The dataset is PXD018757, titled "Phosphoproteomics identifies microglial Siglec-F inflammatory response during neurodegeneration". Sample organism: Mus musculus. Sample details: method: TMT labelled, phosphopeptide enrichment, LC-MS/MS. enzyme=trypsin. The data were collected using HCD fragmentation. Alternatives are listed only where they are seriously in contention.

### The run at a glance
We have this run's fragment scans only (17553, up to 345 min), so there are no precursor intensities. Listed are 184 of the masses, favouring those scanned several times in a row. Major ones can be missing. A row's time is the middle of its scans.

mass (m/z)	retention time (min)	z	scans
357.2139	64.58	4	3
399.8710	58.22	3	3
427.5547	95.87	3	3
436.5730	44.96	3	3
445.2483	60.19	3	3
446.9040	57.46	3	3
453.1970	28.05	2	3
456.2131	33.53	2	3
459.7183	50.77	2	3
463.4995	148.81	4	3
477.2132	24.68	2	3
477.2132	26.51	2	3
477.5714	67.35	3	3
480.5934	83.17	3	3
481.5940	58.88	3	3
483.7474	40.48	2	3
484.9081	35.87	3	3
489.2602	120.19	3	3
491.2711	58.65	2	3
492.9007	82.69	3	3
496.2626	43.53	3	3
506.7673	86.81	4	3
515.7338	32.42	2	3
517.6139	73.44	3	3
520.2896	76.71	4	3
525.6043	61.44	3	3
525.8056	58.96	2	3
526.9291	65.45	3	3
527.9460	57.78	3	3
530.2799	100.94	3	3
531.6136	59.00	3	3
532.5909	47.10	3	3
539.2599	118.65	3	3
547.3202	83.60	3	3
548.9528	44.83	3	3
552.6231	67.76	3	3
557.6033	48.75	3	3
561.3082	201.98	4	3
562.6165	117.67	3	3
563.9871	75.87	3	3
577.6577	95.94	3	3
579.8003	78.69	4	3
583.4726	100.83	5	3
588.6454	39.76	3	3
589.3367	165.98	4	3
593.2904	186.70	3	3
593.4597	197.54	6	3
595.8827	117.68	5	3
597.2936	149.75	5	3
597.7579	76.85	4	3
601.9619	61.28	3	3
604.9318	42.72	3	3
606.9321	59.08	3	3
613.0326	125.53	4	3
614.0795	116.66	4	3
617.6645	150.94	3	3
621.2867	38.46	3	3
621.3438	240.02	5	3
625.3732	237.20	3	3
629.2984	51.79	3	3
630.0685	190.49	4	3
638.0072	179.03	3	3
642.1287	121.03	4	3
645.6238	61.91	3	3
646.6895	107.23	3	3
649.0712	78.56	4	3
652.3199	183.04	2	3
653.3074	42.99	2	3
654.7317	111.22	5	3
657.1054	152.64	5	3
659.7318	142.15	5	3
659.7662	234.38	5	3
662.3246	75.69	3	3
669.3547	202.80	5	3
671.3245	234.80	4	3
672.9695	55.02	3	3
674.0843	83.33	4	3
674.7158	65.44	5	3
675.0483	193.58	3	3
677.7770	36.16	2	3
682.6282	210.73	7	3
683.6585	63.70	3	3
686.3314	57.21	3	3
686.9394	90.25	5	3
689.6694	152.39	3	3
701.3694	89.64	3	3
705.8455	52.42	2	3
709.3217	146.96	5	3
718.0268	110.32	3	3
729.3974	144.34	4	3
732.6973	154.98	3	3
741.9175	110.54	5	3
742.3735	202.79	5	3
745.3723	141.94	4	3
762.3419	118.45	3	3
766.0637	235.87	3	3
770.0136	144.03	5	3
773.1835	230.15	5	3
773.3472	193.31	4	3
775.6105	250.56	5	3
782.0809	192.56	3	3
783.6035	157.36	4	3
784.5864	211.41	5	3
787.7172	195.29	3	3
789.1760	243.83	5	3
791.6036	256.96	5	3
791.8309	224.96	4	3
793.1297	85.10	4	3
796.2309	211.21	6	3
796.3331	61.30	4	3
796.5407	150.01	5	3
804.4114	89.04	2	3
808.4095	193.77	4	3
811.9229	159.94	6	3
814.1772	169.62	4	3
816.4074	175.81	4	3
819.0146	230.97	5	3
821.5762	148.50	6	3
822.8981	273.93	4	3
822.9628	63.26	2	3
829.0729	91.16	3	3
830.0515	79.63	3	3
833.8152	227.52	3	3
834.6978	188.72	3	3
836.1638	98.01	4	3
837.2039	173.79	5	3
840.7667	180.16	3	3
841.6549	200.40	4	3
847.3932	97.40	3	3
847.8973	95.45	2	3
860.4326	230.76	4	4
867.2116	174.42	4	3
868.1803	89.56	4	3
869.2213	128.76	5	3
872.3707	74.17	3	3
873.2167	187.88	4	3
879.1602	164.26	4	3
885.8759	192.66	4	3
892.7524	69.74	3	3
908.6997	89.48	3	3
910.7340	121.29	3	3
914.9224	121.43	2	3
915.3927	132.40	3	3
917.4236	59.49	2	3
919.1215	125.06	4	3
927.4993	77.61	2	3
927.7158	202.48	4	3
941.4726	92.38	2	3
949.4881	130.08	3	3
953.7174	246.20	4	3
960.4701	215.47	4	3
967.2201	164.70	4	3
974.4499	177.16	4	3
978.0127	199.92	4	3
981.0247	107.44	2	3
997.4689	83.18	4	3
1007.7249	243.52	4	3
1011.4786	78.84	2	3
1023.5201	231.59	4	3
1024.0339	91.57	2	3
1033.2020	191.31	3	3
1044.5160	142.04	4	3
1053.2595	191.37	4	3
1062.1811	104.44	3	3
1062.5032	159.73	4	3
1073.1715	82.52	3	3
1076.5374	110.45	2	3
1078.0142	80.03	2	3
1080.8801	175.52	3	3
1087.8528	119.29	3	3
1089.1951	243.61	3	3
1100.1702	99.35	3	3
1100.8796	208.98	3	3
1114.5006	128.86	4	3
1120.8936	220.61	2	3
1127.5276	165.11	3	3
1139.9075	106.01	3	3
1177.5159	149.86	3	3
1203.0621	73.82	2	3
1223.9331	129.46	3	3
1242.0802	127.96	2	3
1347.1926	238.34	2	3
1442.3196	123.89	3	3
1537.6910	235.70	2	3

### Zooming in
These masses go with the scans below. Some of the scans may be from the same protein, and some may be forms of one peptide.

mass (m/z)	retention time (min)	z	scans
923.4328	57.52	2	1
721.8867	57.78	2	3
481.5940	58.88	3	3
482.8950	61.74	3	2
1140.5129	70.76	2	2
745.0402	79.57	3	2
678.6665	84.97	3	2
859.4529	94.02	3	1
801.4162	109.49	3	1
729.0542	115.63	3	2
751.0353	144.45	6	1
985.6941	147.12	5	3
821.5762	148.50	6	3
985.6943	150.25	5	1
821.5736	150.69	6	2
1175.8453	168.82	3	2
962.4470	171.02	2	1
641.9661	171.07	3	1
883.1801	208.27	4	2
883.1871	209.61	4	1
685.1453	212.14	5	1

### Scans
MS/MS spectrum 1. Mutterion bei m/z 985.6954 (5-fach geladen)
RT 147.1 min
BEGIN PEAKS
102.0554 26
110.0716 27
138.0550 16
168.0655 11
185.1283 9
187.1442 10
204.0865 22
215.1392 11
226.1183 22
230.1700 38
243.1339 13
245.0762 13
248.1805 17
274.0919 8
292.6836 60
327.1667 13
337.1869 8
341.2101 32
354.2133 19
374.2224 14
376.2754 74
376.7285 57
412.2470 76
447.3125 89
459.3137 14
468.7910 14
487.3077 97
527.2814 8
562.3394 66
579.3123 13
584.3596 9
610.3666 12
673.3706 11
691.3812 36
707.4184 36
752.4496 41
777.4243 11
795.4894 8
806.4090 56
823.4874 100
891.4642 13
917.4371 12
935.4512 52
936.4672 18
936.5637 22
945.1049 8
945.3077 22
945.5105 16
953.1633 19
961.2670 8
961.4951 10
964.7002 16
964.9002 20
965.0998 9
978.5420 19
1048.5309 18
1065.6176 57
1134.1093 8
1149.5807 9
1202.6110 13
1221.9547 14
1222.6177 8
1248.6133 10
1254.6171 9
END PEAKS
Potential peptides:
#1 (+229.16)-GSLPPAALEPQTTVIHNPVDGIK(+229.16)ES(+79.97)SDS(+79.97)TNTTIEDEDAK(+229.16) (10%)
#2 (+229.16)-GSLPPAALEPQTTVIHNPVDGIK(+229.16)ES(+79.97)S(+79.97)DSTNTTIEDEDAK(+229.16) (10%)
#3 (+229.16)-GSLPPAALEPQTTVIHNPVDGIK(+229.16)ESS(+79.97)DS(+79.97)TNTTIEDEDAK(+229.16) (10%)
#4 (+229.16)-GSLPPAALEPQTTVIHNPVDGIK(+229.16)ESS(+79.97)DST(+79.97)NTTIEDEDAK(+229.16) (5%)
Positional isomers that this scan does not fully resolve.
Source protein: Calcium/calmodulin-dependent protein kinase type II subunit beta (Camk2b, P28652), if the peptide is right
Peak identities under the best match: 102.0554 (E immonium) | 110.0716 (H immonium) | 185.1283 (int AL) | 187.1442 (int TI-CO) | 215.1392 (int TI) | 226.1183 (int PQ) | 230.1700 (tag ion) | 243.1339 (int LE) | 245.0762 (int ED) | 327.1667 (int PQT) | 337.1869 (y4-H2O²⁺) | 374.2224 (b2) | 376.2754 (y1) | 447.3125 (y2) | 459.3137 (a3) | 487.3077 (b3) | 527.2814 (int PQTTV) | 562.3394 (y3) | 579.3123 (int PPAALE) | 584.3596 (b4) | 673.3706 (y4-H2O) | 691.3812 (y4) | 752.4496 (b6) | 795.4894 (a7) | 806.4090 (y5) | 823.4874 (b7) | 917.4371 (y6-H2O) | 935.4512 (y6) | 936.5637 (b8) | 978.5420 (b17²⁺) | 1048.5309 (y7) | 1065.6176 (b9) | 1134.1093 (b20²⁺) | 1149.5807 (y8)

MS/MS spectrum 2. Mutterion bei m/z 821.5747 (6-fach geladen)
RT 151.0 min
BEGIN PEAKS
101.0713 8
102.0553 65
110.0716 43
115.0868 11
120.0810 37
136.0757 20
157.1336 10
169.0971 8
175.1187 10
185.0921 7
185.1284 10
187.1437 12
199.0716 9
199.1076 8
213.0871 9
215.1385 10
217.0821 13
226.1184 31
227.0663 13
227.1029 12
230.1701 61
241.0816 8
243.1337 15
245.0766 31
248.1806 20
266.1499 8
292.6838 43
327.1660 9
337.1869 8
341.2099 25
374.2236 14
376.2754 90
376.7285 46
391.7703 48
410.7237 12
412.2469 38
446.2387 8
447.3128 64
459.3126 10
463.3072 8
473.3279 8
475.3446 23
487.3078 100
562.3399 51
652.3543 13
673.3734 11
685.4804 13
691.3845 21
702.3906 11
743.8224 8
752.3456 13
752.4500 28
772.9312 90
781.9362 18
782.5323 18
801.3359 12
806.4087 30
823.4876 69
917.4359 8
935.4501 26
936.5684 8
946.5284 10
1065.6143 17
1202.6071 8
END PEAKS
Potential peptides: not identified

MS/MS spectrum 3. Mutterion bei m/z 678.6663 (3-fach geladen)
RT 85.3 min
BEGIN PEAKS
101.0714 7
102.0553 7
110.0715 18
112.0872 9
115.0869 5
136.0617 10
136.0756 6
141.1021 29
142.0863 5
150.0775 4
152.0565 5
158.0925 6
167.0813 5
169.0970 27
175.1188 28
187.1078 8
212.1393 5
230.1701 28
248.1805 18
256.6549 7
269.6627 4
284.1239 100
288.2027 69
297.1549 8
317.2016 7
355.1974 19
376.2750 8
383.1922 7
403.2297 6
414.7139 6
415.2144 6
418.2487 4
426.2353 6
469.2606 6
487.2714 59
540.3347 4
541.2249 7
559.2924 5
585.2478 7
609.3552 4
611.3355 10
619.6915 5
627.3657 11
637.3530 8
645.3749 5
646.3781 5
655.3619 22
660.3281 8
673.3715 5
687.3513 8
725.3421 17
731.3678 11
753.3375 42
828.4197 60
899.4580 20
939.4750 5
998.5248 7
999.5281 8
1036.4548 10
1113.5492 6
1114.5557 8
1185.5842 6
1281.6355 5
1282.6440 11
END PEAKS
Potential peptides:
#1 (+229.16)-STS(+79.97)PAPADVAPAQEDLR (98%)
Source protein: Ras GTPase-activating protein-binding protein 1 (G3bp1, P97855)
Peak identities: 101.0714 (Q immonium) | 102.0553 (E immonium) | 112.0872 (R-NH3 immonium) | 141.1021 (int PA-CO) | 158.0925 (y1-NH3) | 169.0970 (int PA) | 175.1188 (y1) | 230.1701 (tag ion) | 284.1239 (int PAD) | 288.2027 (y2) | 297.1549 (int PAQ) | 317.2016 (b1) | 383.1922 (int PADV) | 403.2297 (y3) | 414.7139 (y7²⁺) | 415.2144 (y7²⁺ iso1) | 418.2487 (b2) | 487.2714 (b3-H3PO4) | 541.2249 (int PAQED) | 585.2478 (b3) | 655.3619 (b5-H3PO4) | 660.3281 (y5) | 725.3421 (a5) | 731.3678 (y6) | 753.3375 (b5) | 828.4197 (y7) | 899.4580 (y8) | 998.5248 (y9) | 999.5281 (y9 iso1) | 1036.4548 (b8) | 1113.5492 (y10) | 1114.5557 (y10 iso1) | 1281.6355 (y12)

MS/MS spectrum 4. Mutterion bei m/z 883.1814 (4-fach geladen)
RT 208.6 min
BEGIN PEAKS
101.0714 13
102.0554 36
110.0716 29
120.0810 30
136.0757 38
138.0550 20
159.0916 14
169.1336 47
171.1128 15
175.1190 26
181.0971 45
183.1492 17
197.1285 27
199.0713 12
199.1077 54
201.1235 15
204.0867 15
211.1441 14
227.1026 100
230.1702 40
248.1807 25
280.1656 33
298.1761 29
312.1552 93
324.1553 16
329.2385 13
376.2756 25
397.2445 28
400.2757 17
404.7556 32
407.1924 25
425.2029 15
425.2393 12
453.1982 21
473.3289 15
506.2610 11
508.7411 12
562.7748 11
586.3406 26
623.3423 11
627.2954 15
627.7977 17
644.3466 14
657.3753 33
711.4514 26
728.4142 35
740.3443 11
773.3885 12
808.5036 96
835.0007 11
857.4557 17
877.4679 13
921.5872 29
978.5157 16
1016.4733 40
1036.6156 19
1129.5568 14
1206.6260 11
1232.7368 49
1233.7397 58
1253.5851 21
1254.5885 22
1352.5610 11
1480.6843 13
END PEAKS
Potential peptides:
#1 (+229.16)-VAGEAAET(+79.97)DS(+79.97)EPEPEPTVVPVDLPPLVVQR (40%)
#2 (+229.16)-VAGEAAETDS(+79.97)EPEPEPT(+79.97)VVPVDLPPLVVQR (25%)
#3 (+229.16)-VAGEAAET(+79.97)DSEPEPEPT(+79.97)VVPVDLPPLVVQR (25%)
Positional isomers that this scan does not fully resolve.
Source protein: Biogenesis of lysosome-related organelles complex 1 subunit 3 (Bloc1s3, Q5U5M8)
Peak identities under the best match: 101.0714 (Q immonium) | 102.0554 (E immonium) | 175.1190 (y1) | 230.1702 (tag ion) | 280.1656 (int PTV-H2O) | 298.1761 (int PTV) | 312.1552 (int PVD) | 324.1553 (int PEP) | 329.2385 (b1) | 397.2445 (int PTVV) | 400.2757 (b2) | 404.7556 (y7²⁺) | 425.2029 (int PEPT) | 425.2393 (int PVDL) | 453.1982 (int EPEP) | 586.3406 (b4) | 623.3423 (int PEPTVV) | 657.3753 (b5) | 711.4514 (y6) | 728.4142 (b6) | 808.5036 (y7) | 857.4557 (b7) | 921.5872 (y8) | 1036.6156 (y9) | 1232.7368 (y11) | 1233.7397 (y11 iso1)

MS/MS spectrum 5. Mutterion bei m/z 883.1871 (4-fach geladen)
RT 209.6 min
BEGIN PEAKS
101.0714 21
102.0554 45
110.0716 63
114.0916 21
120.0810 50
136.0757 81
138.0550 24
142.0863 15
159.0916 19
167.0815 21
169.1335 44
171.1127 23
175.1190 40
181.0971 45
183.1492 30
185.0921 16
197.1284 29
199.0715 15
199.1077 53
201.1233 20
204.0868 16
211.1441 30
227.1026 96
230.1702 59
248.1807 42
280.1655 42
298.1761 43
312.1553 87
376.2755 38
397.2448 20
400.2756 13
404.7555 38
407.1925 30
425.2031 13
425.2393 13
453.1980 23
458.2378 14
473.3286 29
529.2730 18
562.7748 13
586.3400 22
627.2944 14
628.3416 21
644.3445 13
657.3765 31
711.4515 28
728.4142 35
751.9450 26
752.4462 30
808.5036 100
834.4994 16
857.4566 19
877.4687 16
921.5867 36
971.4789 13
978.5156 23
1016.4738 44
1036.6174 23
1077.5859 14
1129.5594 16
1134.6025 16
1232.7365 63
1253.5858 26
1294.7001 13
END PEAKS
Potential peptides:
#1 (+229.16)-VAGEAAET(+79.97)DS(+79.97)EPEPEPTVVPVDLPPLVVQR (45%)
#2 (+229.16)-VAGEAAETDS(+79.97)EPEPEPT(+79.97)VVPVDLPPLVVQR (25%)
#3 (+229.16)-VAGEAAET(+79.97)DSEPEPEPT(+79.97)VVPVDLPPLVVQR (20%)
Positional isomers that this scan does not fully resolve.
Source protein: Biogenesis of lysosome-related organelles complex 1 subunit 3 (Bloc1s3, Q5U5M8)
Peak identities under the best match: 101.0714 (Q immonium) | 102.0554 (E immonium) | 175.1190 (y1) | 230.1702 (tag ion) | 280.1655 (int PTV-H2O) | 298.1761 (int PTV) | 312.1553 (int PVD) | 397.2448 (int PTVV) | 400.2756 (b2) | 404.7555 (y7²⁺) | 425.2031 (int PEPT) | 425.2393 (int PVDL) | 453.1980 (int EPEP) | 586.3400 (b4) | 657.3765 (b5) | 711.4515 (y6) | 728.4142 (b6) | 808.5036 (y7) | 857.4566 (b7) | 921.5867 (y8) | 1036.6174 (y9) | 1232.7365 (y11)

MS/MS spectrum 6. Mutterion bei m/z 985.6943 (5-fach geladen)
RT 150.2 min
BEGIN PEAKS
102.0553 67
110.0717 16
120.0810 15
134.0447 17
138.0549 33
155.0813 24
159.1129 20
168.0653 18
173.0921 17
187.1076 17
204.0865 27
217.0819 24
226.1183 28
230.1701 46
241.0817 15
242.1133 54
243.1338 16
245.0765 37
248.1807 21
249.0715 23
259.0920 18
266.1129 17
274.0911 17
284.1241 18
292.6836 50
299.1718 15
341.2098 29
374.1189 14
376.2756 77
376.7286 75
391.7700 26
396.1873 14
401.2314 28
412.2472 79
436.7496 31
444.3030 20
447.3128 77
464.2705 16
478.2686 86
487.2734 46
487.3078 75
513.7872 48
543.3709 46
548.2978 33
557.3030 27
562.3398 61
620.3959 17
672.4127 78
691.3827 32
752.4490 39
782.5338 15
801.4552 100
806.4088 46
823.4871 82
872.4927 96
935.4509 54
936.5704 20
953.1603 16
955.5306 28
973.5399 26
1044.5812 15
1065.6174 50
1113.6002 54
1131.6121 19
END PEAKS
Potential peptides: unknown

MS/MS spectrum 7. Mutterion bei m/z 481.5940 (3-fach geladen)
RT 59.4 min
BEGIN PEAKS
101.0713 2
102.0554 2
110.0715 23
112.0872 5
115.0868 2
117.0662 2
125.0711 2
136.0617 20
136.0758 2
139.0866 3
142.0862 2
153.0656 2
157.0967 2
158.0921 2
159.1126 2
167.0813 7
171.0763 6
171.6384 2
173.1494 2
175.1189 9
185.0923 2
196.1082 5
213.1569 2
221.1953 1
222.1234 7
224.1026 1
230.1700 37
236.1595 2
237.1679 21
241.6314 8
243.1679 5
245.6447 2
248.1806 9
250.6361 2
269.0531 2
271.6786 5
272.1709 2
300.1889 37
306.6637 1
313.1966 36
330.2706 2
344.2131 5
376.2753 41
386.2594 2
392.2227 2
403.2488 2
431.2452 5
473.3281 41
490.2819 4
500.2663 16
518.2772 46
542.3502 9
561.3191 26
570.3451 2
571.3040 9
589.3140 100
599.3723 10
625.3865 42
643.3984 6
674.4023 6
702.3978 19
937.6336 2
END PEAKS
Potential peptides:
#1 (+229.16)-NSSAITS(+79.97)PK(+229.16) (98%)
Source protein: Calcium/calmodulin-dependent protein kinase type II subunit beta (Camk2b, P28652)
Peak identities: 230.1700 (tag ion) | 237.1679 (y2²⁺) | 269.0531 (int TS(+79.97)) | 271.6786 (y3-H3PO4²⁺) | 344.2131 (b1) | 376.2753 (y1) | 403.2488 (a2) | 431.2452 (b2) | 473.3281 (y2) | 490.2819 (a3) | 500.2663 (b3-H2O) | 518.2772 (b3) | 542.3502 (y3-H3PO4) | 561.3191 (a4) | 571.3040 (b4-H2O) | 589.3140 (b4) | 643.3984 (y4-H3PO4) | 674.4023 (a5) | 702.3978 (b5)

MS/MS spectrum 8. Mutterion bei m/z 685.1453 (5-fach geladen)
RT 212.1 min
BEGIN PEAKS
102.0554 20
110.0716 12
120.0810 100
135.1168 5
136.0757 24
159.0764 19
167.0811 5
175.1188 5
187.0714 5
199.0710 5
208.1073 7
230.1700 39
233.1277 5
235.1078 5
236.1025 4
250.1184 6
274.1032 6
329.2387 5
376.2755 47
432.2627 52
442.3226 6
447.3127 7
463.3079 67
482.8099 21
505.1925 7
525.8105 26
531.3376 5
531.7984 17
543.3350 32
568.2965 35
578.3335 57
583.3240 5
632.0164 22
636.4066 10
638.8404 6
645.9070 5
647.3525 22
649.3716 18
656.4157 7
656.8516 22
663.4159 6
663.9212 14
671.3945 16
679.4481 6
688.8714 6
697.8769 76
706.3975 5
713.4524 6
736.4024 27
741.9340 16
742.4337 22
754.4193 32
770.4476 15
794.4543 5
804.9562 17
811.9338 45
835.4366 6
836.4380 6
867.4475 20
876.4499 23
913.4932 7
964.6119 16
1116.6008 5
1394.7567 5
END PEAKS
Potential peptides:
#1 (+229.16)-TK(+229.16)GELDYEERTS(+79.97)Y(+79.97)EIQVIASDK(+229.16) (20%)
#2 (+229.16)-TK(+229.16)GELDYEERT(+79.97)SY(+79.97)EIQVIASDK(+229.16) (15%)
#3 (+229.16)-T(+79.97)K(+229.16)GELDYEERTS(+79.97)YEIQVIASDK(+229.16) (10%)
Positional isomers that this scan does not fully resolve.
Source protein: Protocadherin alpha 2 (Pcdha2, Q91Y17), if the peptide is right
Peak identities under the best match: 102.0554 (E immonium) | 136.0757 (Y immonium) | 230.1700 (tag ion) | 376.2755 (y1) | 578.3335 (y3) | 649.3716 (y4) | 688.8714 (b8-H2O²⁺) | 697.8769 (b8²⁺) | 1394.7567 (b8)

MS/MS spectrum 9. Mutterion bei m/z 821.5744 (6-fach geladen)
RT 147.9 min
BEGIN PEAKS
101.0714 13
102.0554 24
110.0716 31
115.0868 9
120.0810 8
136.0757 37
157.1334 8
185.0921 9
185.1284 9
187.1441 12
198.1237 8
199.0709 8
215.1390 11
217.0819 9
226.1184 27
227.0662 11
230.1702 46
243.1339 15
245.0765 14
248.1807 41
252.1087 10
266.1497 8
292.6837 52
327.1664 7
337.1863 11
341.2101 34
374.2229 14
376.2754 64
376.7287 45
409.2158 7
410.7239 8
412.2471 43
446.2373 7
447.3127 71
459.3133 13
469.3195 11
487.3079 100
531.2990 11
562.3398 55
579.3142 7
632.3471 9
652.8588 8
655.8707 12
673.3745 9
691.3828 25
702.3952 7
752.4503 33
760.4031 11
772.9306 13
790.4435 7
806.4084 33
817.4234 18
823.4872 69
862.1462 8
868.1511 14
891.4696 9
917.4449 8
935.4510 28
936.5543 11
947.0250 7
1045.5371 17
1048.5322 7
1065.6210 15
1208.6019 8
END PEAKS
Potential peptides: unidentified

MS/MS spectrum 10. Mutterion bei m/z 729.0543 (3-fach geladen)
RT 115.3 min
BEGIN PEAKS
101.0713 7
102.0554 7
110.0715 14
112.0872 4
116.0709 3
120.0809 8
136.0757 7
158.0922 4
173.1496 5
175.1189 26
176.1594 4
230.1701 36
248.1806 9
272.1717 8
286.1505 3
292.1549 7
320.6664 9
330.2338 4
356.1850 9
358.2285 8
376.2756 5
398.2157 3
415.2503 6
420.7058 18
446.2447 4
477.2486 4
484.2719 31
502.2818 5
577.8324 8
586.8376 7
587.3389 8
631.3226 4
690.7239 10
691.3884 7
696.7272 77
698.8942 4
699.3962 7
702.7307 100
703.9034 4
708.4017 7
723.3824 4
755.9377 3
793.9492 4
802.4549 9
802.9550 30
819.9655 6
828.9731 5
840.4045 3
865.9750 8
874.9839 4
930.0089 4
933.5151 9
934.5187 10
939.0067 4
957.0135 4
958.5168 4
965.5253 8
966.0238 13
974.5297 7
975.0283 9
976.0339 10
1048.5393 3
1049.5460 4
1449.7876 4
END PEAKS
Potential peptides:
#1 (+229.16)-QGS(+79.97)PTK(+229.16)DIEIQFQR (90%)
#2 (+229.16)-QGSPT(+79.97)K(+229.16)DIEIQFQR (10%)
Positional isomers that this scan does not fully resolve.
Source protein: Rho guanine nucleotide exchange factor TIAM2 (Tiam2, Q6ZPF3)
Peak identities under the best match: 101.0713 (Q immonium) | 102.0554 (E immonium) | 112.0872 (R-NH3 immonium) | 120.0809 (F immonium) | 158.0922 (y1-NH3) | 175.1189 (y1) | 230.1701 (tag ion) | 286.1505 (y2-NH3) | 330.2338 (a1) | 358.2285 (b1) | 415.2503 (b2) | 484.2719 (b3-H3PO4) | 577.8324 (b7-H3PO4²⁺) | 691.3884 (y5) | 698.8942 (b9-H3PO4²⁺) | 699.3962 (b9-H3PO4²⁺ iso1) | 723.3824 (precursor-NH3³⁺) | 802.4549 (y11²⁺) | 933.5151 (y7) | 934.5187 (y7 iso1) | 1048.5393 (y8) | 1049.5460 (y8 iso1)

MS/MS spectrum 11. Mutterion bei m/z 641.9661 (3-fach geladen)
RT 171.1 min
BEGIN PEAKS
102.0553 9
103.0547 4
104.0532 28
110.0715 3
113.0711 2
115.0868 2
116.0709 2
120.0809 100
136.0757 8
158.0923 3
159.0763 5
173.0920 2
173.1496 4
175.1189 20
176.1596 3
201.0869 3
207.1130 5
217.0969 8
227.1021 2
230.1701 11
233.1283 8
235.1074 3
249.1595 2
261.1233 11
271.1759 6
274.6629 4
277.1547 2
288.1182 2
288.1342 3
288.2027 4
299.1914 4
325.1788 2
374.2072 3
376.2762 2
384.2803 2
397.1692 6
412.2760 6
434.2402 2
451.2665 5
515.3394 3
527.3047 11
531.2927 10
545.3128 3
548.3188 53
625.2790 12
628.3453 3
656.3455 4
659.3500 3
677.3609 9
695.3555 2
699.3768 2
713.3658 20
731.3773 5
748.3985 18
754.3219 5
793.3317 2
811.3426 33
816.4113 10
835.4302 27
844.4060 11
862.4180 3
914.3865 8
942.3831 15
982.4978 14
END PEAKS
Potential peptides:
#1 (+229.16)-S(+79.97)IDEGMFSAEPYLR (99%)
Source protein: SH3 and multiple ankyrin repeat domains protein 1 (Shank1, D3YZU1)
Peak identities: 102.0553 (E immonium) | 104.0532 (M immonium) | 120.0809 (F immonium) | 136.0757 (Y immonium) | 158.0923 (y1-NH3) | 159.0763 (int SA) | 173.0920 (int AE-CO) | 175.1189 (y1) | 201.0869 (int AE) | 207.1130 (int FS-CO) | 217.0969 (int FS-H2O) | 227.1021 (int EP) | 230.1701 (tag ion) | 233.1283 (int PY-CO) | 235.1074 (int FS) | 249.1595 (int YL-CO) | 261.1233 (int PY) | 271.1759 (y2-NH3) | 274.6629 (y4²⁺) | 277.1547 (int YL) | 288.1182 (int SAE) | 288.2027 (y2) | 374.2072 (int PYL) | 397.1692 (b1) | 412.2760 (b2-H3PO4) | 434.2402 (y3-NH3) | 451.2665 (y3) | 527.3047 (b3-H3PO4) | 531.2927 (y4-NH3) | 548.3188 (y4) | 625.2790 (b3) | 656.3455 (b4-H3PO4) | 659.3500 (y5-H2O) | 677.3609 (y5) | 713.3658 (b5-H3PO4) | 731.3773 (y6-NH3) | 748.3985 (y6) | 754.3219 (b4) | 793.3317 (b5-H2O) | 811.3426 (b5) | 835.4302 (y7) | 844.4060 (b6-H3PO4) | 914.3865 (a6) | 942.3831 (b6) | 982.4978 (y8)

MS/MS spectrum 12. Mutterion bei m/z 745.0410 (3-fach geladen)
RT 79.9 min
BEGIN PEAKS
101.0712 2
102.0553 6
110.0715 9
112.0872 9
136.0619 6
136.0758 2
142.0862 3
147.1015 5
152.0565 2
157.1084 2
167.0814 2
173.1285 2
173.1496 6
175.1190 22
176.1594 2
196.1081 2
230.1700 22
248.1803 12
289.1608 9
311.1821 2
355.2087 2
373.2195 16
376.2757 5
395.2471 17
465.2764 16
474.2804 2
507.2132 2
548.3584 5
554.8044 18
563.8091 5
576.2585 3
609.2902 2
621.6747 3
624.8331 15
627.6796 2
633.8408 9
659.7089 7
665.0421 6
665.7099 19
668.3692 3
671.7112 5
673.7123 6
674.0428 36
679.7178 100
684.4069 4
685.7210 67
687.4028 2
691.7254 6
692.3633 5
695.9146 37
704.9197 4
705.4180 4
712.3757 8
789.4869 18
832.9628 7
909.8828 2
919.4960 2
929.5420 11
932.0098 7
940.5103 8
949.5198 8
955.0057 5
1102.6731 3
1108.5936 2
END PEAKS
Potential peptides:
#1 (+229.16)-SK(+229.16)DAS(+79.97)PINRWS(+79.97)PTR (90%)
Source protein: Serine/threonine-protein kinase PRP4 homolog (Prp4k, Q61136)
Peak identities: 112.0872 (R-NH3 immonium) | 157.1084 (y1-H2O) | 175.1190 (y1) | 230.1700 (tag ion) | 355.2087 (y3-H2O) | 373.2195 (y3) | 395.2471 (b3²⁺) | 465.2764 (b5-H3PO4²⁺) | 554.8044 (y9-H3PO4²⁺) | 705.4180 (b9-H3PO4²⁺) | 712.3757 (precursor-H3PO4³⁺) | 789.4869 (b3) | 929.5420 (b5-H3PO4) | 1108.5936 (y9-H3PO4)

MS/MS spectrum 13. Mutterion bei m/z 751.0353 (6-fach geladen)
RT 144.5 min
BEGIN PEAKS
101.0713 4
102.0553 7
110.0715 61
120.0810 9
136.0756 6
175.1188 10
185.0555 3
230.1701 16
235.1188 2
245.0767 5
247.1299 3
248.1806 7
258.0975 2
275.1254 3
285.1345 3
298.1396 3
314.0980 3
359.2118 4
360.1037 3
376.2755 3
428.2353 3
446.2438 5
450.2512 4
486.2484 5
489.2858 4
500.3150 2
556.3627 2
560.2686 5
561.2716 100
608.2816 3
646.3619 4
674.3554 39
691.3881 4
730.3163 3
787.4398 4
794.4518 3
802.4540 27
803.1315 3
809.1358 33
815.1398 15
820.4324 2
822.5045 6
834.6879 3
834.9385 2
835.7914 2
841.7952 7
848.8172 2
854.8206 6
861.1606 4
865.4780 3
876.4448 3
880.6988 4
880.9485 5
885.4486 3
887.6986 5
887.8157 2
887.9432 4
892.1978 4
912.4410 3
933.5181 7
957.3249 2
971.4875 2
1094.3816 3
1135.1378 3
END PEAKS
Compared with scan 10, this peptide measures about 2316.03 Da heavier. Recurring here: scan 10's y1, y5, y7 and y11²⁺.
Potential peptides:
#1 (+229.16)-ESDILS(+79.97)DEDEDFHHPLK(+229.16)QGS(+79.97)PTK(+229.16)DIEIQFQR (98%)
Source protein: Rho guanine nucleotide exchange factor TIAM2 (Tiam2, Q6ZPF3)
Peak identities: 101.0713 (Q immonium) | 102.0553 (E immonium) | 110.0715 (H immonium) | 120.0810 (F immonium) | 175.1188 (y1) | 230.1701 (tag ion) | 235.1188 (int HP) | 245.0767 (int DE) | 247.1299 (int HH-CO) | 275.1254 (int HH) | 285.1345 (int FH) | 359.2118 (b1) | 360.1037 (int DED) | 428.2353 (b2-H2O) | 446.2438 (b2) | 556.3627 (int PTK(+229.16)) | 561.2716 (b3) | 646.3619 (a4) | 674.3554 (b4) | 691.3881 (y5) | 730.3163 (b16³⁺) | 787.4398 (b5) | 802.4540 (y11²⁺) | 820.4324 (y6) | 841.7952 (y17³⁺) | 865.4780 (y13-H3PO4²⁺) | 933.5181 (y7) | 971.4875 (b7-H3PO4)

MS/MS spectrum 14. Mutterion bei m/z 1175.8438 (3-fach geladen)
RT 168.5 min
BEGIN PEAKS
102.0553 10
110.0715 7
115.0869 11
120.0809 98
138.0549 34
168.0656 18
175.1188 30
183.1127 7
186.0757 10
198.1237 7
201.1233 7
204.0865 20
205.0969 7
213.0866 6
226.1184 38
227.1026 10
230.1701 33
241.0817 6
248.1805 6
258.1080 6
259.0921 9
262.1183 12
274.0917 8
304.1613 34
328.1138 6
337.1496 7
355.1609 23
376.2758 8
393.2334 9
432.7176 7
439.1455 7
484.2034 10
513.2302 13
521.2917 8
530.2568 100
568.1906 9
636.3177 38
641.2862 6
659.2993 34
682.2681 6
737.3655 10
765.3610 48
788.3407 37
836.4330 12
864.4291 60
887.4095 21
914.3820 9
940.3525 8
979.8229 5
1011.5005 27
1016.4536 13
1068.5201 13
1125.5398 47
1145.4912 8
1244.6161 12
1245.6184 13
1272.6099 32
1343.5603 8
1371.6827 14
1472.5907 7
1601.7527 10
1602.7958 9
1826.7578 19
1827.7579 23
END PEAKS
Potential peptides:
#1 (+229.16)-YQDEVFGGFVTEPQEES(+79.97)EEEVEEPEER (99%)
Source protein: Ras GTPase-activating protein-binding protein 1 (G3bp1, P97855)
Peak identities: 102.0553 (E immonium) | 120.0809 (F immonium) | 175.1188 (y1) | 183.1127 (int VT-H2O) | 198.1237 (int PQ-CO) | 201.1233 (int VT) | 205.0969 (int FG) | 226.1184 (int PQ) | 227.1026 (int EP) | 230.1701 (tag ion) | 241.0817 (int EE-H2O) | 258.1080 (int QE) | 259.0921 (int EE) | 262.1183 (int FGG) | 304.1613 (y2) | 337.1496 (int EPQ-H2O) | 355.1609 (int EPQ) | 393.2334 (b1) | 484.2034 (int EPQE) | 513.2302 (y4-NH3) | 521.2917 (b2) | 530.2568 (y4) | 636.3177 (b3) | 641.2862 (y5-H2O) | 659.2993 (y5) | 737.3655 (a4) | 765.3610 (b4) | 788.3407 (y6) | 836.4330 (a5) | 864.4291 (b5) | 887.4095 (y7) | 1011.5005 (b6) | 1016.4536 (y8) | 1068.5201 (b7) | 1125.5398 (b8) | 1145.4912 (y9) | 1244.6161 (a9) | 1245.6184 (a9 iso1) | 1272.6099 (b9) | 1343.5603 (y11-H3PO4) | 1371.6827 (b10) | 1472.5907 (y12-H3PO4) | 1826.7578 (y15-H3PO4) | 1827.7579 (y15-H3PO4 iso1)

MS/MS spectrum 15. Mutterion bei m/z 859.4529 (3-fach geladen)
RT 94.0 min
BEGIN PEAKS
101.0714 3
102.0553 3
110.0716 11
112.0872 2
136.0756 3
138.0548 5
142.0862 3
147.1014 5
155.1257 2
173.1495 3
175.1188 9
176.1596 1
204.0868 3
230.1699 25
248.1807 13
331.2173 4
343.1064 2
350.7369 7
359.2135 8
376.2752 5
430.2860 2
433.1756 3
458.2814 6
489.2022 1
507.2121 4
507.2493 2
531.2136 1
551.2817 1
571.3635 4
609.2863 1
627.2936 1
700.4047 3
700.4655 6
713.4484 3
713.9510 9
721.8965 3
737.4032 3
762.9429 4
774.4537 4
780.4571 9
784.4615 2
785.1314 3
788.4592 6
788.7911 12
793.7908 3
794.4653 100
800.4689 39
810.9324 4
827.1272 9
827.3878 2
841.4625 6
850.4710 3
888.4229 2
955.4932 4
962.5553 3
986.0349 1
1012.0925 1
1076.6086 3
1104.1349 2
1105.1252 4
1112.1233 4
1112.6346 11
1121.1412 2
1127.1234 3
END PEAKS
Potential peptides:
#1 (+229.16)-EVIEAS(+79.97)DK(+229.16)EGLS(+79.97)PAK(+229.16)R (90%)
Source protein: Serine/threonine-protein kinase PRP4 homolog (Prp4k, Q61136)
Peak identities: 102.0553 (E immonium) | 112.0872 (R-NH3 immonium) | 175.1188 (y1) | 230.1699 (tag ion) | 331.2173 (a1) | 350.7369 (y4²⁺) | 359.2135 (b1) | 430.2860 (a2) | 458.2814 (b2) | 571.3635 (b3) | 700.4047 (b4) | 700.4655 (y4) | 713.4484 (y9-H3PO4²⁺) | 955.4932 (b7-H3PO4)

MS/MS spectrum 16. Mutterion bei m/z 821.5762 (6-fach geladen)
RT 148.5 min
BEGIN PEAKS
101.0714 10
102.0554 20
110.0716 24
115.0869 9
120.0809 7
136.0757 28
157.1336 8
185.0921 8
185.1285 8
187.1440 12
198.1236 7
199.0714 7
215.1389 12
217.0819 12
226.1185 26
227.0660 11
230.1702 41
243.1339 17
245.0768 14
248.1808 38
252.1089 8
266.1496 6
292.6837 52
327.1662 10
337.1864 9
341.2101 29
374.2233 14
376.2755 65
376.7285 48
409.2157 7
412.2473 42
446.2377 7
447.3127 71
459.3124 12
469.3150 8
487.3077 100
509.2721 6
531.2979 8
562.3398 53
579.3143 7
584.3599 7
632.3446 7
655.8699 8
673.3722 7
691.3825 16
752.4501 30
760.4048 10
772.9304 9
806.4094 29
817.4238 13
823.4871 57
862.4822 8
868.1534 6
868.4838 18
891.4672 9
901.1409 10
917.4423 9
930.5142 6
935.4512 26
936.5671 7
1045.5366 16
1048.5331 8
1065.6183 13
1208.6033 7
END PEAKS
Potential peptides: none found

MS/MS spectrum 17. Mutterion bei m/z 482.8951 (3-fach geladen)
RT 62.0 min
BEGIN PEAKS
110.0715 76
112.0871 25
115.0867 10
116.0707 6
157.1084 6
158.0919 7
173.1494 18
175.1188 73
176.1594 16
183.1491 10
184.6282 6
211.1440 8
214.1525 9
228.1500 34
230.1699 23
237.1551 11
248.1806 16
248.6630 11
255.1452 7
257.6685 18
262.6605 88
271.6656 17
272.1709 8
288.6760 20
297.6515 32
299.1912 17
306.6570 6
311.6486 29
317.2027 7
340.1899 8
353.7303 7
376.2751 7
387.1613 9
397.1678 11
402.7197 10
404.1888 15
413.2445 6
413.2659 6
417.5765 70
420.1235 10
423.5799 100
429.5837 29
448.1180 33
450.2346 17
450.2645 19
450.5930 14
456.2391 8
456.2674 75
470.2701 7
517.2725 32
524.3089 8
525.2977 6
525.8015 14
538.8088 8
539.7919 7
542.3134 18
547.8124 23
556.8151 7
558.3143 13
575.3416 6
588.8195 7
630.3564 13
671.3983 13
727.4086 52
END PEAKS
Potential peptides:
#1 (+229.16)-S(+79.97)RS(+79.97)PLLNDR (99%)
Source protein: Serine/threonine-protein kinase PRP4 homolog (Prp4k, Q61136)
Peak identities: 112.0871 (R-NH3 immonium) | 157.1084 (y1-H2O) | 158.0919 (y1-NH3) | 175.1188 (y1) | 228.1500 (b2-H3PO4²⁺) | 230.1699 (tag ion) | 311.6486 (b3-H3PO4²⁺) | 387.1613 (y3-NH3) | 397.1678 (b1) | 404.1888 (y3) | 450.2346 (precursor-H3PO4³⁺) | 517.2725 (y4) | 630.3564 (y5) | 727.4086 (y6)

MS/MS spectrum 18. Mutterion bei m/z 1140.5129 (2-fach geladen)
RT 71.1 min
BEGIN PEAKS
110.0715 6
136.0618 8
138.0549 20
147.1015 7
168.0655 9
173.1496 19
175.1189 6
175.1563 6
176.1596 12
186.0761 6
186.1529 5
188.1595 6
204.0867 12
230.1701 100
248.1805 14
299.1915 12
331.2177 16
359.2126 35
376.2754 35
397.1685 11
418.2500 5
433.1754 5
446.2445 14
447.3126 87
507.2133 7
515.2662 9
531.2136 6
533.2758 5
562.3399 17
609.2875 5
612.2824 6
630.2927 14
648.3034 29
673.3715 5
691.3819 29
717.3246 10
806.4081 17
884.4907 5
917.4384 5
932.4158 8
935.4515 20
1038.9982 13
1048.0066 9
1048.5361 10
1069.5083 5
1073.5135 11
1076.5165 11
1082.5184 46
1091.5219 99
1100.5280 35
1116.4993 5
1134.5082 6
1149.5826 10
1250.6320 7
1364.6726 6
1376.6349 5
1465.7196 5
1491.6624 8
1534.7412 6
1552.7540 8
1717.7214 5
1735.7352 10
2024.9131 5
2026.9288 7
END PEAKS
Potential peptides:
#1 (+229.16)-ESSDS(+79.97)TNTTIEDEDAK(+229.16) (95%)
Source protein: Calcium/calmodulin-dependent protein kinase type II subunit beta (Camk2b, P28652)
Peak identities: 230.1701 (tag ion) | 331.2177 (a1) | 359.2126 (b1) | 376.2754 (y1) | 418.2500 (a2) | 446.2445 (b2) | 447.3126 (y2) | 515.2662 (b3-H2O) | 533.2758 (b3) | 562.3399 (y3) | 630.2927 (b4-H2O) | 648.3034 (b4) | 673.3715 (y4-H2O) | 691.3819 (y4) | 717.3246 (b5-H3PO4) | 806.4081 (y5) | 917.4384 (y6-H2O) | 932.4158 (b7-H3PO4) | 935.4515 (y6) | 1048.5361 (y7) | 1091.5219 (precursor-H3PO4²⁺) | 1134.5082 (b9-H3PO4) | 1149.5826 (y8) | 1250.6320 (y9) | 1364.6726 (y10) | 1376.6349 (b11-H3PO4) | 1465.7196 (y11) | 1491.6624 (b12-H3PO4) | 1534.7412 (y12-H3PO4) | 1735.7352 (b14-H3PO4)

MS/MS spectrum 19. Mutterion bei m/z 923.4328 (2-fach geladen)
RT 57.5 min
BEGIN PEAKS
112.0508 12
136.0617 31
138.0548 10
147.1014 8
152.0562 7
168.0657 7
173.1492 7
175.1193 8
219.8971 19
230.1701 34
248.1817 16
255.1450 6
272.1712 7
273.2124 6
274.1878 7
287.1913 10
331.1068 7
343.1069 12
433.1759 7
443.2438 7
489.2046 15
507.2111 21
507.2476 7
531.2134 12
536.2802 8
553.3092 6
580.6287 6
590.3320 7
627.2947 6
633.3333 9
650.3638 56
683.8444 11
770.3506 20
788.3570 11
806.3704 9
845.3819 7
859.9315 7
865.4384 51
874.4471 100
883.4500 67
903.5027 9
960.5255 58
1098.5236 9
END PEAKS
Potential peptides:
#1 (+229.16)-GSS(+79.97)TEDGPGVPPPSPR (55%)
#2 (+229.16)-GS(+79.97)STEDGPGVPPPSPR (25%)
#3 (+229.16)-GSST(+79.97)EDGPGVPPPSPR (20%)
Positional isomers that this scan does not fully resolve.
Source protein: SH3 and multiple ankyrin repeat domains protein 1 (Shank1, D3YZU1)
Peak identities under the best match: 175.1193 (y1) | 230.1701 (tag ion) | 255.1450 (y2-NH3) | 272.1712 (y2) | 287.1913 (b1) | 443.2438 (b3-H3PO4) | 536.2802 (y5-NH3) | 553.3092 (y5) | 633.3333 (y6-NH3) | 650.3638 (y6) | 788.3570 (b6-H3PO4) | 845.3819 (b7-H3PO4) | 874.4471 (precursor-H3PO4²⁺) | 903.5027 (y9) | 960.5255 (y10) | 1098.5236 (b10-H3PO4)

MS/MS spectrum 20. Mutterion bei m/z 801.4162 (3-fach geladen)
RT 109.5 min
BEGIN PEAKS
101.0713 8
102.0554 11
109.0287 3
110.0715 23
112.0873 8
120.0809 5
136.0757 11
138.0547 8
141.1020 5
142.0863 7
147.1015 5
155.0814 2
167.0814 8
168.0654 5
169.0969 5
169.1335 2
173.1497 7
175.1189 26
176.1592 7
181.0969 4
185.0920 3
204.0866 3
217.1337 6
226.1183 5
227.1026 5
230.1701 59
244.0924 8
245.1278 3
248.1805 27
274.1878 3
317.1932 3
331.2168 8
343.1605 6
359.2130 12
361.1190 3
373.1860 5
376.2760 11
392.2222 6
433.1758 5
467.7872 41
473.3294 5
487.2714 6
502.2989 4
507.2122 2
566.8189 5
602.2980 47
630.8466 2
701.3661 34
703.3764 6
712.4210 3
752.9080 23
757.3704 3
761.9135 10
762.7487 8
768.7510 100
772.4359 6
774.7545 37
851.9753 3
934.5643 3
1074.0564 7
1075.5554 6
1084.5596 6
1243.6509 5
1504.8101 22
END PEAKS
Potential peptides:
#1 (+229.16)-EQDVVPFQES(+79.97)PK(+229.16)YAAR (99%)
Source protein: SH3 and multiple ankyrin repeat domains protein 1 (Shank1, D3YZU1)
Peak identities: 101.0713 (Q immonium) | 102.0554 (E immonium) | 112.0873 (R-NH3 immonium) | 120.0809 (F immonium) | 136.0757 (Y immonium) | 175.1189 (y1) | 217.1337 (int PF-CO) | 230.1701 (tag ion) | 244.0924 (int QD) | 245.1278 (int PF) | 317.1932 (y3) | 331.2168 (a1) | 343.1605 (int QDV) | 359.2130 (b1) | 373.1860 (int PFQ) | 467.7872 (y6²⁺) | 487.2714 (b2) | 502.2989 (y7-H3PO4²⁺) | 566.8189 (y8-H3PO4²⁺) | 602.2980 (b3) | 630.8466 (y9-H3PO4²⁺) | 701.3661 (b4) | 752.9080 (y11-H3PO4²⁺) | 768.7510 (precursor-H3PO4³⁺) | 851.9753 (y13-H3PO4²⁺) | 934.5643 (y6) | 1504.8101 (y11-H3PO4)

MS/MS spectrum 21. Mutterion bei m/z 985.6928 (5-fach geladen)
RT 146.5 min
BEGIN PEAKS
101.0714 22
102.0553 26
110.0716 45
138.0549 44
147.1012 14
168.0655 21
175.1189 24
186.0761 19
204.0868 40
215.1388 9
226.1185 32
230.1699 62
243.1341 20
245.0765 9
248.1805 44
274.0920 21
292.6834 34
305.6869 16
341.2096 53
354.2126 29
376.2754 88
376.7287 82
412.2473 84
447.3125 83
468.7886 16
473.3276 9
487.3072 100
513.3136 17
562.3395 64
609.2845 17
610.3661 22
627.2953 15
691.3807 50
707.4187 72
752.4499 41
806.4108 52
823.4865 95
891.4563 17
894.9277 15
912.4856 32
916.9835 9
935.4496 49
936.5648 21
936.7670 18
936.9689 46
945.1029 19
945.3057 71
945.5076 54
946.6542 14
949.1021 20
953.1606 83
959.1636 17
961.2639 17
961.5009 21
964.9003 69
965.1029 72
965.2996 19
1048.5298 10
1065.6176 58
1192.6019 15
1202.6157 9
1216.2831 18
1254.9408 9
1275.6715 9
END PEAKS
Potential peptides:
#1 (+229.16)-GSLPPAALEPQTT(+79.97)VIHNPVDGIK(+229.16)ESS(+79.97)DSTNTTIEDEDAK(+229.16) (10%)
#2 (+229.16)-GSLPPAALEPQTT(+79.97)VIHNPVDGIK(+229.16)ES(+79.97)SDSTNTTIEDEDAK(+229.16) (10%)
#3 (+229.16)-GSLPPAALEPQTT(+79.97)VIHNPVDGIK(+229.16)ESSDS(+79.97)TNTTIEDEDAK(+229.16) (10%)
#4 (+229.16)-GSLPPAALEPQT(+79.97)TVIHNPVDGIK(+229.16)ESS(+79.97)DSTNTTIEDEDAK(+229.16) (5%)
Positional isomers that this scan does not fully resolve.
Source protein: Calcium/calmodulin-dependent protein kinase type II subunit beta (Camk2b, P28652), if the peptide is right
Peak identities under the best match: 101.0714 (Q immonium) | 102.0553 (E immonium) | 110.0716 (H immonium) | 230.1699 (tag ion) | 376.2754 (y1) | 447.3125 (y2) | 487.3072 (b3) | 562.3395 (y3) | 691.3807 (y4) | 752.4499 (b6) | 806.4108 (y5) | 823.4865 (b7) | 935.4496 (y6) | 936.5648 (b8) | 961.5009 (b16²⁺) | 1048.5298 (y7) | 1065.6176 (b9) | 1202.6157 (b21²⁺)

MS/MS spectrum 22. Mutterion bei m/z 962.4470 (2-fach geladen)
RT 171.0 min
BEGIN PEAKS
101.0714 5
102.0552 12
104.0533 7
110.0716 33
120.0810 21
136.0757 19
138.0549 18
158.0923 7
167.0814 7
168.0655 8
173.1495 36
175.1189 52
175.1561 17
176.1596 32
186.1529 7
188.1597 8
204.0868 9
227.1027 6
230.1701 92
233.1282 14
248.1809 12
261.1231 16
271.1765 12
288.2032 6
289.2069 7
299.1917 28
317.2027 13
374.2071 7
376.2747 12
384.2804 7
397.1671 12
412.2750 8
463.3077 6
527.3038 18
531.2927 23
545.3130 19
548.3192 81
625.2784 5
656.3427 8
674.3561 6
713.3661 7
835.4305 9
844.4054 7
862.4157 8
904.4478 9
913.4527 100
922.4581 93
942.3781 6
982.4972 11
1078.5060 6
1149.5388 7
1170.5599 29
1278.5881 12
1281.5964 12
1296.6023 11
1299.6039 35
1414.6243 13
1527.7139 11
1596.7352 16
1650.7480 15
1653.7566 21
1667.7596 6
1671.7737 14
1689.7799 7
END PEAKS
The same neutral mass as scan 11, at another charge and at about the same time. Shared peaks include that scan's b1, b3, b6, y1, y2, y4, y7 and y8.
Potential peptides:
#1 (+229.16)-S(+79.97)IDEGMFSAEPYLR (99%)
Source protein: SH3 and multiple ankyrin repeat domains protein 1 (Shank1, D3YZU1)
Peak identities: 102.0552 (E immonium) | 104.0533 (M immonium) | 120.0810 (F immonium) | 136.0757 (Y immonium) | 158.0923 (y1-NH3) | 175.1189 (y1) | 227.1027 (int EP) | 230.1701 (tag ion) | 233.1282 (int PY-CO) | 261.1231 (int PY) | 271.1765 (y2-NH3) | 288.2032 (y2) | 374.2071 (int PYL) | 397.1671 (b1) | 412.2750 (b2-H3PO4) | 527.3038 (b3-H3PO4) | 531.2927 (y4-NH3) | 548.3192 (y4) | 625.2784 (b3) | 656.3427 (b4-H3PO4) | 713.3661 (b5-H3PO4) | 835.4305 (y7) | 844.4054 (b6-H3PO4) | 913.4527 (precursor-H3PO4²⁺) | 942.3781 (b6) | 982.4972 (y8) | 1078.5060 (b8-H3PO4) | 1149.5388 (b9-H3PO4) | 1170.5599 (y10) | 1278.5881 (b10-H3PO4) | 1281.5964 (y11-H2O) | 1299.6039 (y11) | 1414.6243 (y12) | 1527.7139 (y13)

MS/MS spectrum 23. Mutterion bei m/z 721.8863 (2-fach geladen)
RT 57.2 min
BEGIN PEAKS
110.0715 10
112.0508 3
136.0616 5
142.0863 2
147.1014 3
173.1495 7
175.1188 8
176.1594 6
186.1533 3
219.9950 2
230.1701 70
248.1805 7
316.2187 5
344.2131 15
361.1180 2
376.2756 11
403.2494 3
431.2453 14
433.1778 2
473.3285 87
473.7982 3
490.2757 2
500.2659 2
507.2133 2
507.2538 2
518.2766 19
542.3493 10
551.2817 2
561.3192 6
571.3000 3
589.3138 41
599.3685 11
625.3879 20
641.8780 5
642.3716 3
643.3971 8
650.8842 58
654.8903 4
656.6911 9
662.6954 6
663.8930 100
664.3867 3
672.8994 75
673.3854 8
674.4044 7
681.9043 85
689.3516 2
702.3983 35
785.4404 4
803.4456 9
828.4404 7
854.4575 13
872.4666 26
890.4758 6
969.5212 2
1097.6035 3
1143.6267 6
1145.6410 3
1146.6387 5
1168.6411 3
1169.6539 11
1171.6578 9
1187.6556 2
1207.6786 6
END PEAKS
The same neutral mass as scan 7, at another charge, but 2 min earlier. Recurring here: scan 7's b1, b2, b3, b4, b5, y1 and y2.
Potential peptides:
#1 (+229.16)-NSSAITS(+79.97)PK(+229.16) (99%)
Source protein: Calcium/calmodulin-dependent protein kinase type II subunit beta (Camk2b, P28652)
Peak identities: 230.1701 (tag ion) | 316.2187 (a1) | 344.2131 (b1) | 376.2756 (y1) | 403.2494 (a2) | 431.2453 (b2) | 473.3285 (y2) | 500.2659 (b3-H2O) | 518.2766 (b3) | 542.3493 (y3-H3PO4) | 561.3192 (a4) | 571.3000 (b4-H2O) | 589.3138 (b4) | 643.3971 (y4-H3PO4) | 672.8994 (precursor-H3PO4²⁺) | 674.4044 (a5) | 702.3983 (b5) | 785.4404 (b6-H2O) | 803.4456 (b6) | 854.4575 (y5) | 872.4666 (b7-H3PO4) | 969.5212 (b8-H3PO4)

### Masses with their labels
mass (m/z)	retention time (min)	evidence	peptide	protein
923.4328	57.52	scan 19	(+229.16)-GSS(+79.97)TEDGPGVPPPSPR (site uncertain)	Shank1
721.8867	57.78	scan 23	(+229.16)-NSSAITS(+79.97)PK(+229.16)	Camk2b
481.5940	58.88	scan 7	(+229.16)-NSSAITS(+79.97)PK(+229.16)	Camk2b
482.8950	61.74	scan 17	(+229.16)-S(+79.97)RS(+79.97)PLLNDR	Prp4k
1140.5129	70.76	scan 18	(+229.16)-ESSDS(+79.97)TNTTIEDEDAK(+229.16)	Camk2b
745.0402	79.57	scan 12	(+229.16)-SK(+229.16)DAS(+79.97)PINRWS(+79.97)PTR	Prp4k
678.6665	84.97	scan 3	(+229.16)-STS(+79.97)PAPADVAPAQEDLR	G3bp1
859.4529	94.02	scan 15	(+229.16)-EVIEAS(+79.97)DK(+229.16)EGLS(+79.97)PAK(+229.16)R	Prp4k
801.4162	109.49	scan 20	(+229.16)-EQDVVPFQES(+79.97)PK(+229.16)YAAR	Shank1
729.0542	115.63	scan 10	(+229.16)-QGS(+79.97)PTK(+229.16)DIEIQFQR (site uncertain)	Tiam2
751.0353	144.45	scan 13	(+229.16)-ESDILS(+79.97)DEDEDFHHPLK(+229.16)QGS(+79.97)PTK(+229.16)DIEIQFQR	Tiam2
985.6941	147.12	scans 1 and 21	(+229.16)-GSLPPAALEPQTTVIHNPVDGIK(+229.16)ES(+79.97)SDS(+79.97)TNTTIEDEDAK(+229.16) (only a guess)	Camk2b, if the peptide is right
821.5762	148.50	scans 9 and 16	unknown	-
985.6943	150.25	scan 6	unknown	-
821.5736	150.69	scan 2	unknown	-
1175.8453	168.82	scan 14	(+229.16)-YQDEVFGGFVTEPQEES(+79.97)EEEVEEPEER	G3bp1
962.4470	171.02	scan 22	(+229.16)-S(+79.97)IDEGMFSAEPYLR	Shank1
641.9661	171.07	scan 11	(+229.16)-S(+79.97)IDEGMFSAEPYLR	Shank1
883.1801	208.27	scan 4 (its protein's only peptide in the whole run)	(+229.16)-VAGEAAET(+79.97)DS(+79.97)EPEPEPTVVPVDLPPLVVQR (site uncertain)	Bloc1s3 (rests on one peptide)
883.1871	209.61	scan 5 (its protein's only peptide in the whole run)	(+229.16)-VAGEAAET(+79.97)DS(+79.97)EPEPEPTVVPVDLPPLVVQR (site uncertain)	Bloc1s3 (rests on one peptide)
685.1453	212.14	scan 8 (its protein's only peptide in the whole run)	(+229.16)-TK(+229.16)GELDYEERTS(+79.97)Y(+79.97)EIQVIASDK(+229.16) (only a guess)	Pcdha2, if the peptide is right (rests on one peptide)

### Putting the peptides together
- Scans 3 and 14: 2 peptides of Ras GTPase-activating protein-binding protein 1 (G3bp1, P97855). These scans cover residues 133-159 and 229-245 of its 465 residues.
- Scans 7, 18 and 23: 2 peptides of Calcium/calmodulin-dependent protein kinase type II subunit beta (Camk2b, P28652). These scans cover residues 361-369 and 393-408 of its 542 residues. Scans 1 and 21 may belong here too.
- Scans 10 and 13: 2 peptides of Rho guanine nucleotide exchange factor TIAM2 (Tiam2, Q6ZPF3). These scans cover residues 1585-1615 of its 1715 residues.
- Scans 11, 19, 20 and 22: 3 peptides of SH3 and multiple ankyrin repeat domains protein 1 (Shank1, D3YZU1). These scans cover residues 404-419, 1291-1304 and 1515-1530 of its 2167 residues.
- Scans 12, 15 and 17: 3 peptides of Serine/threonine-protein kinase PRP4 homolog (Prp4k, Q61136). These scans cover residues 83-98, 366-374 and 427-440 of its 1007 residues.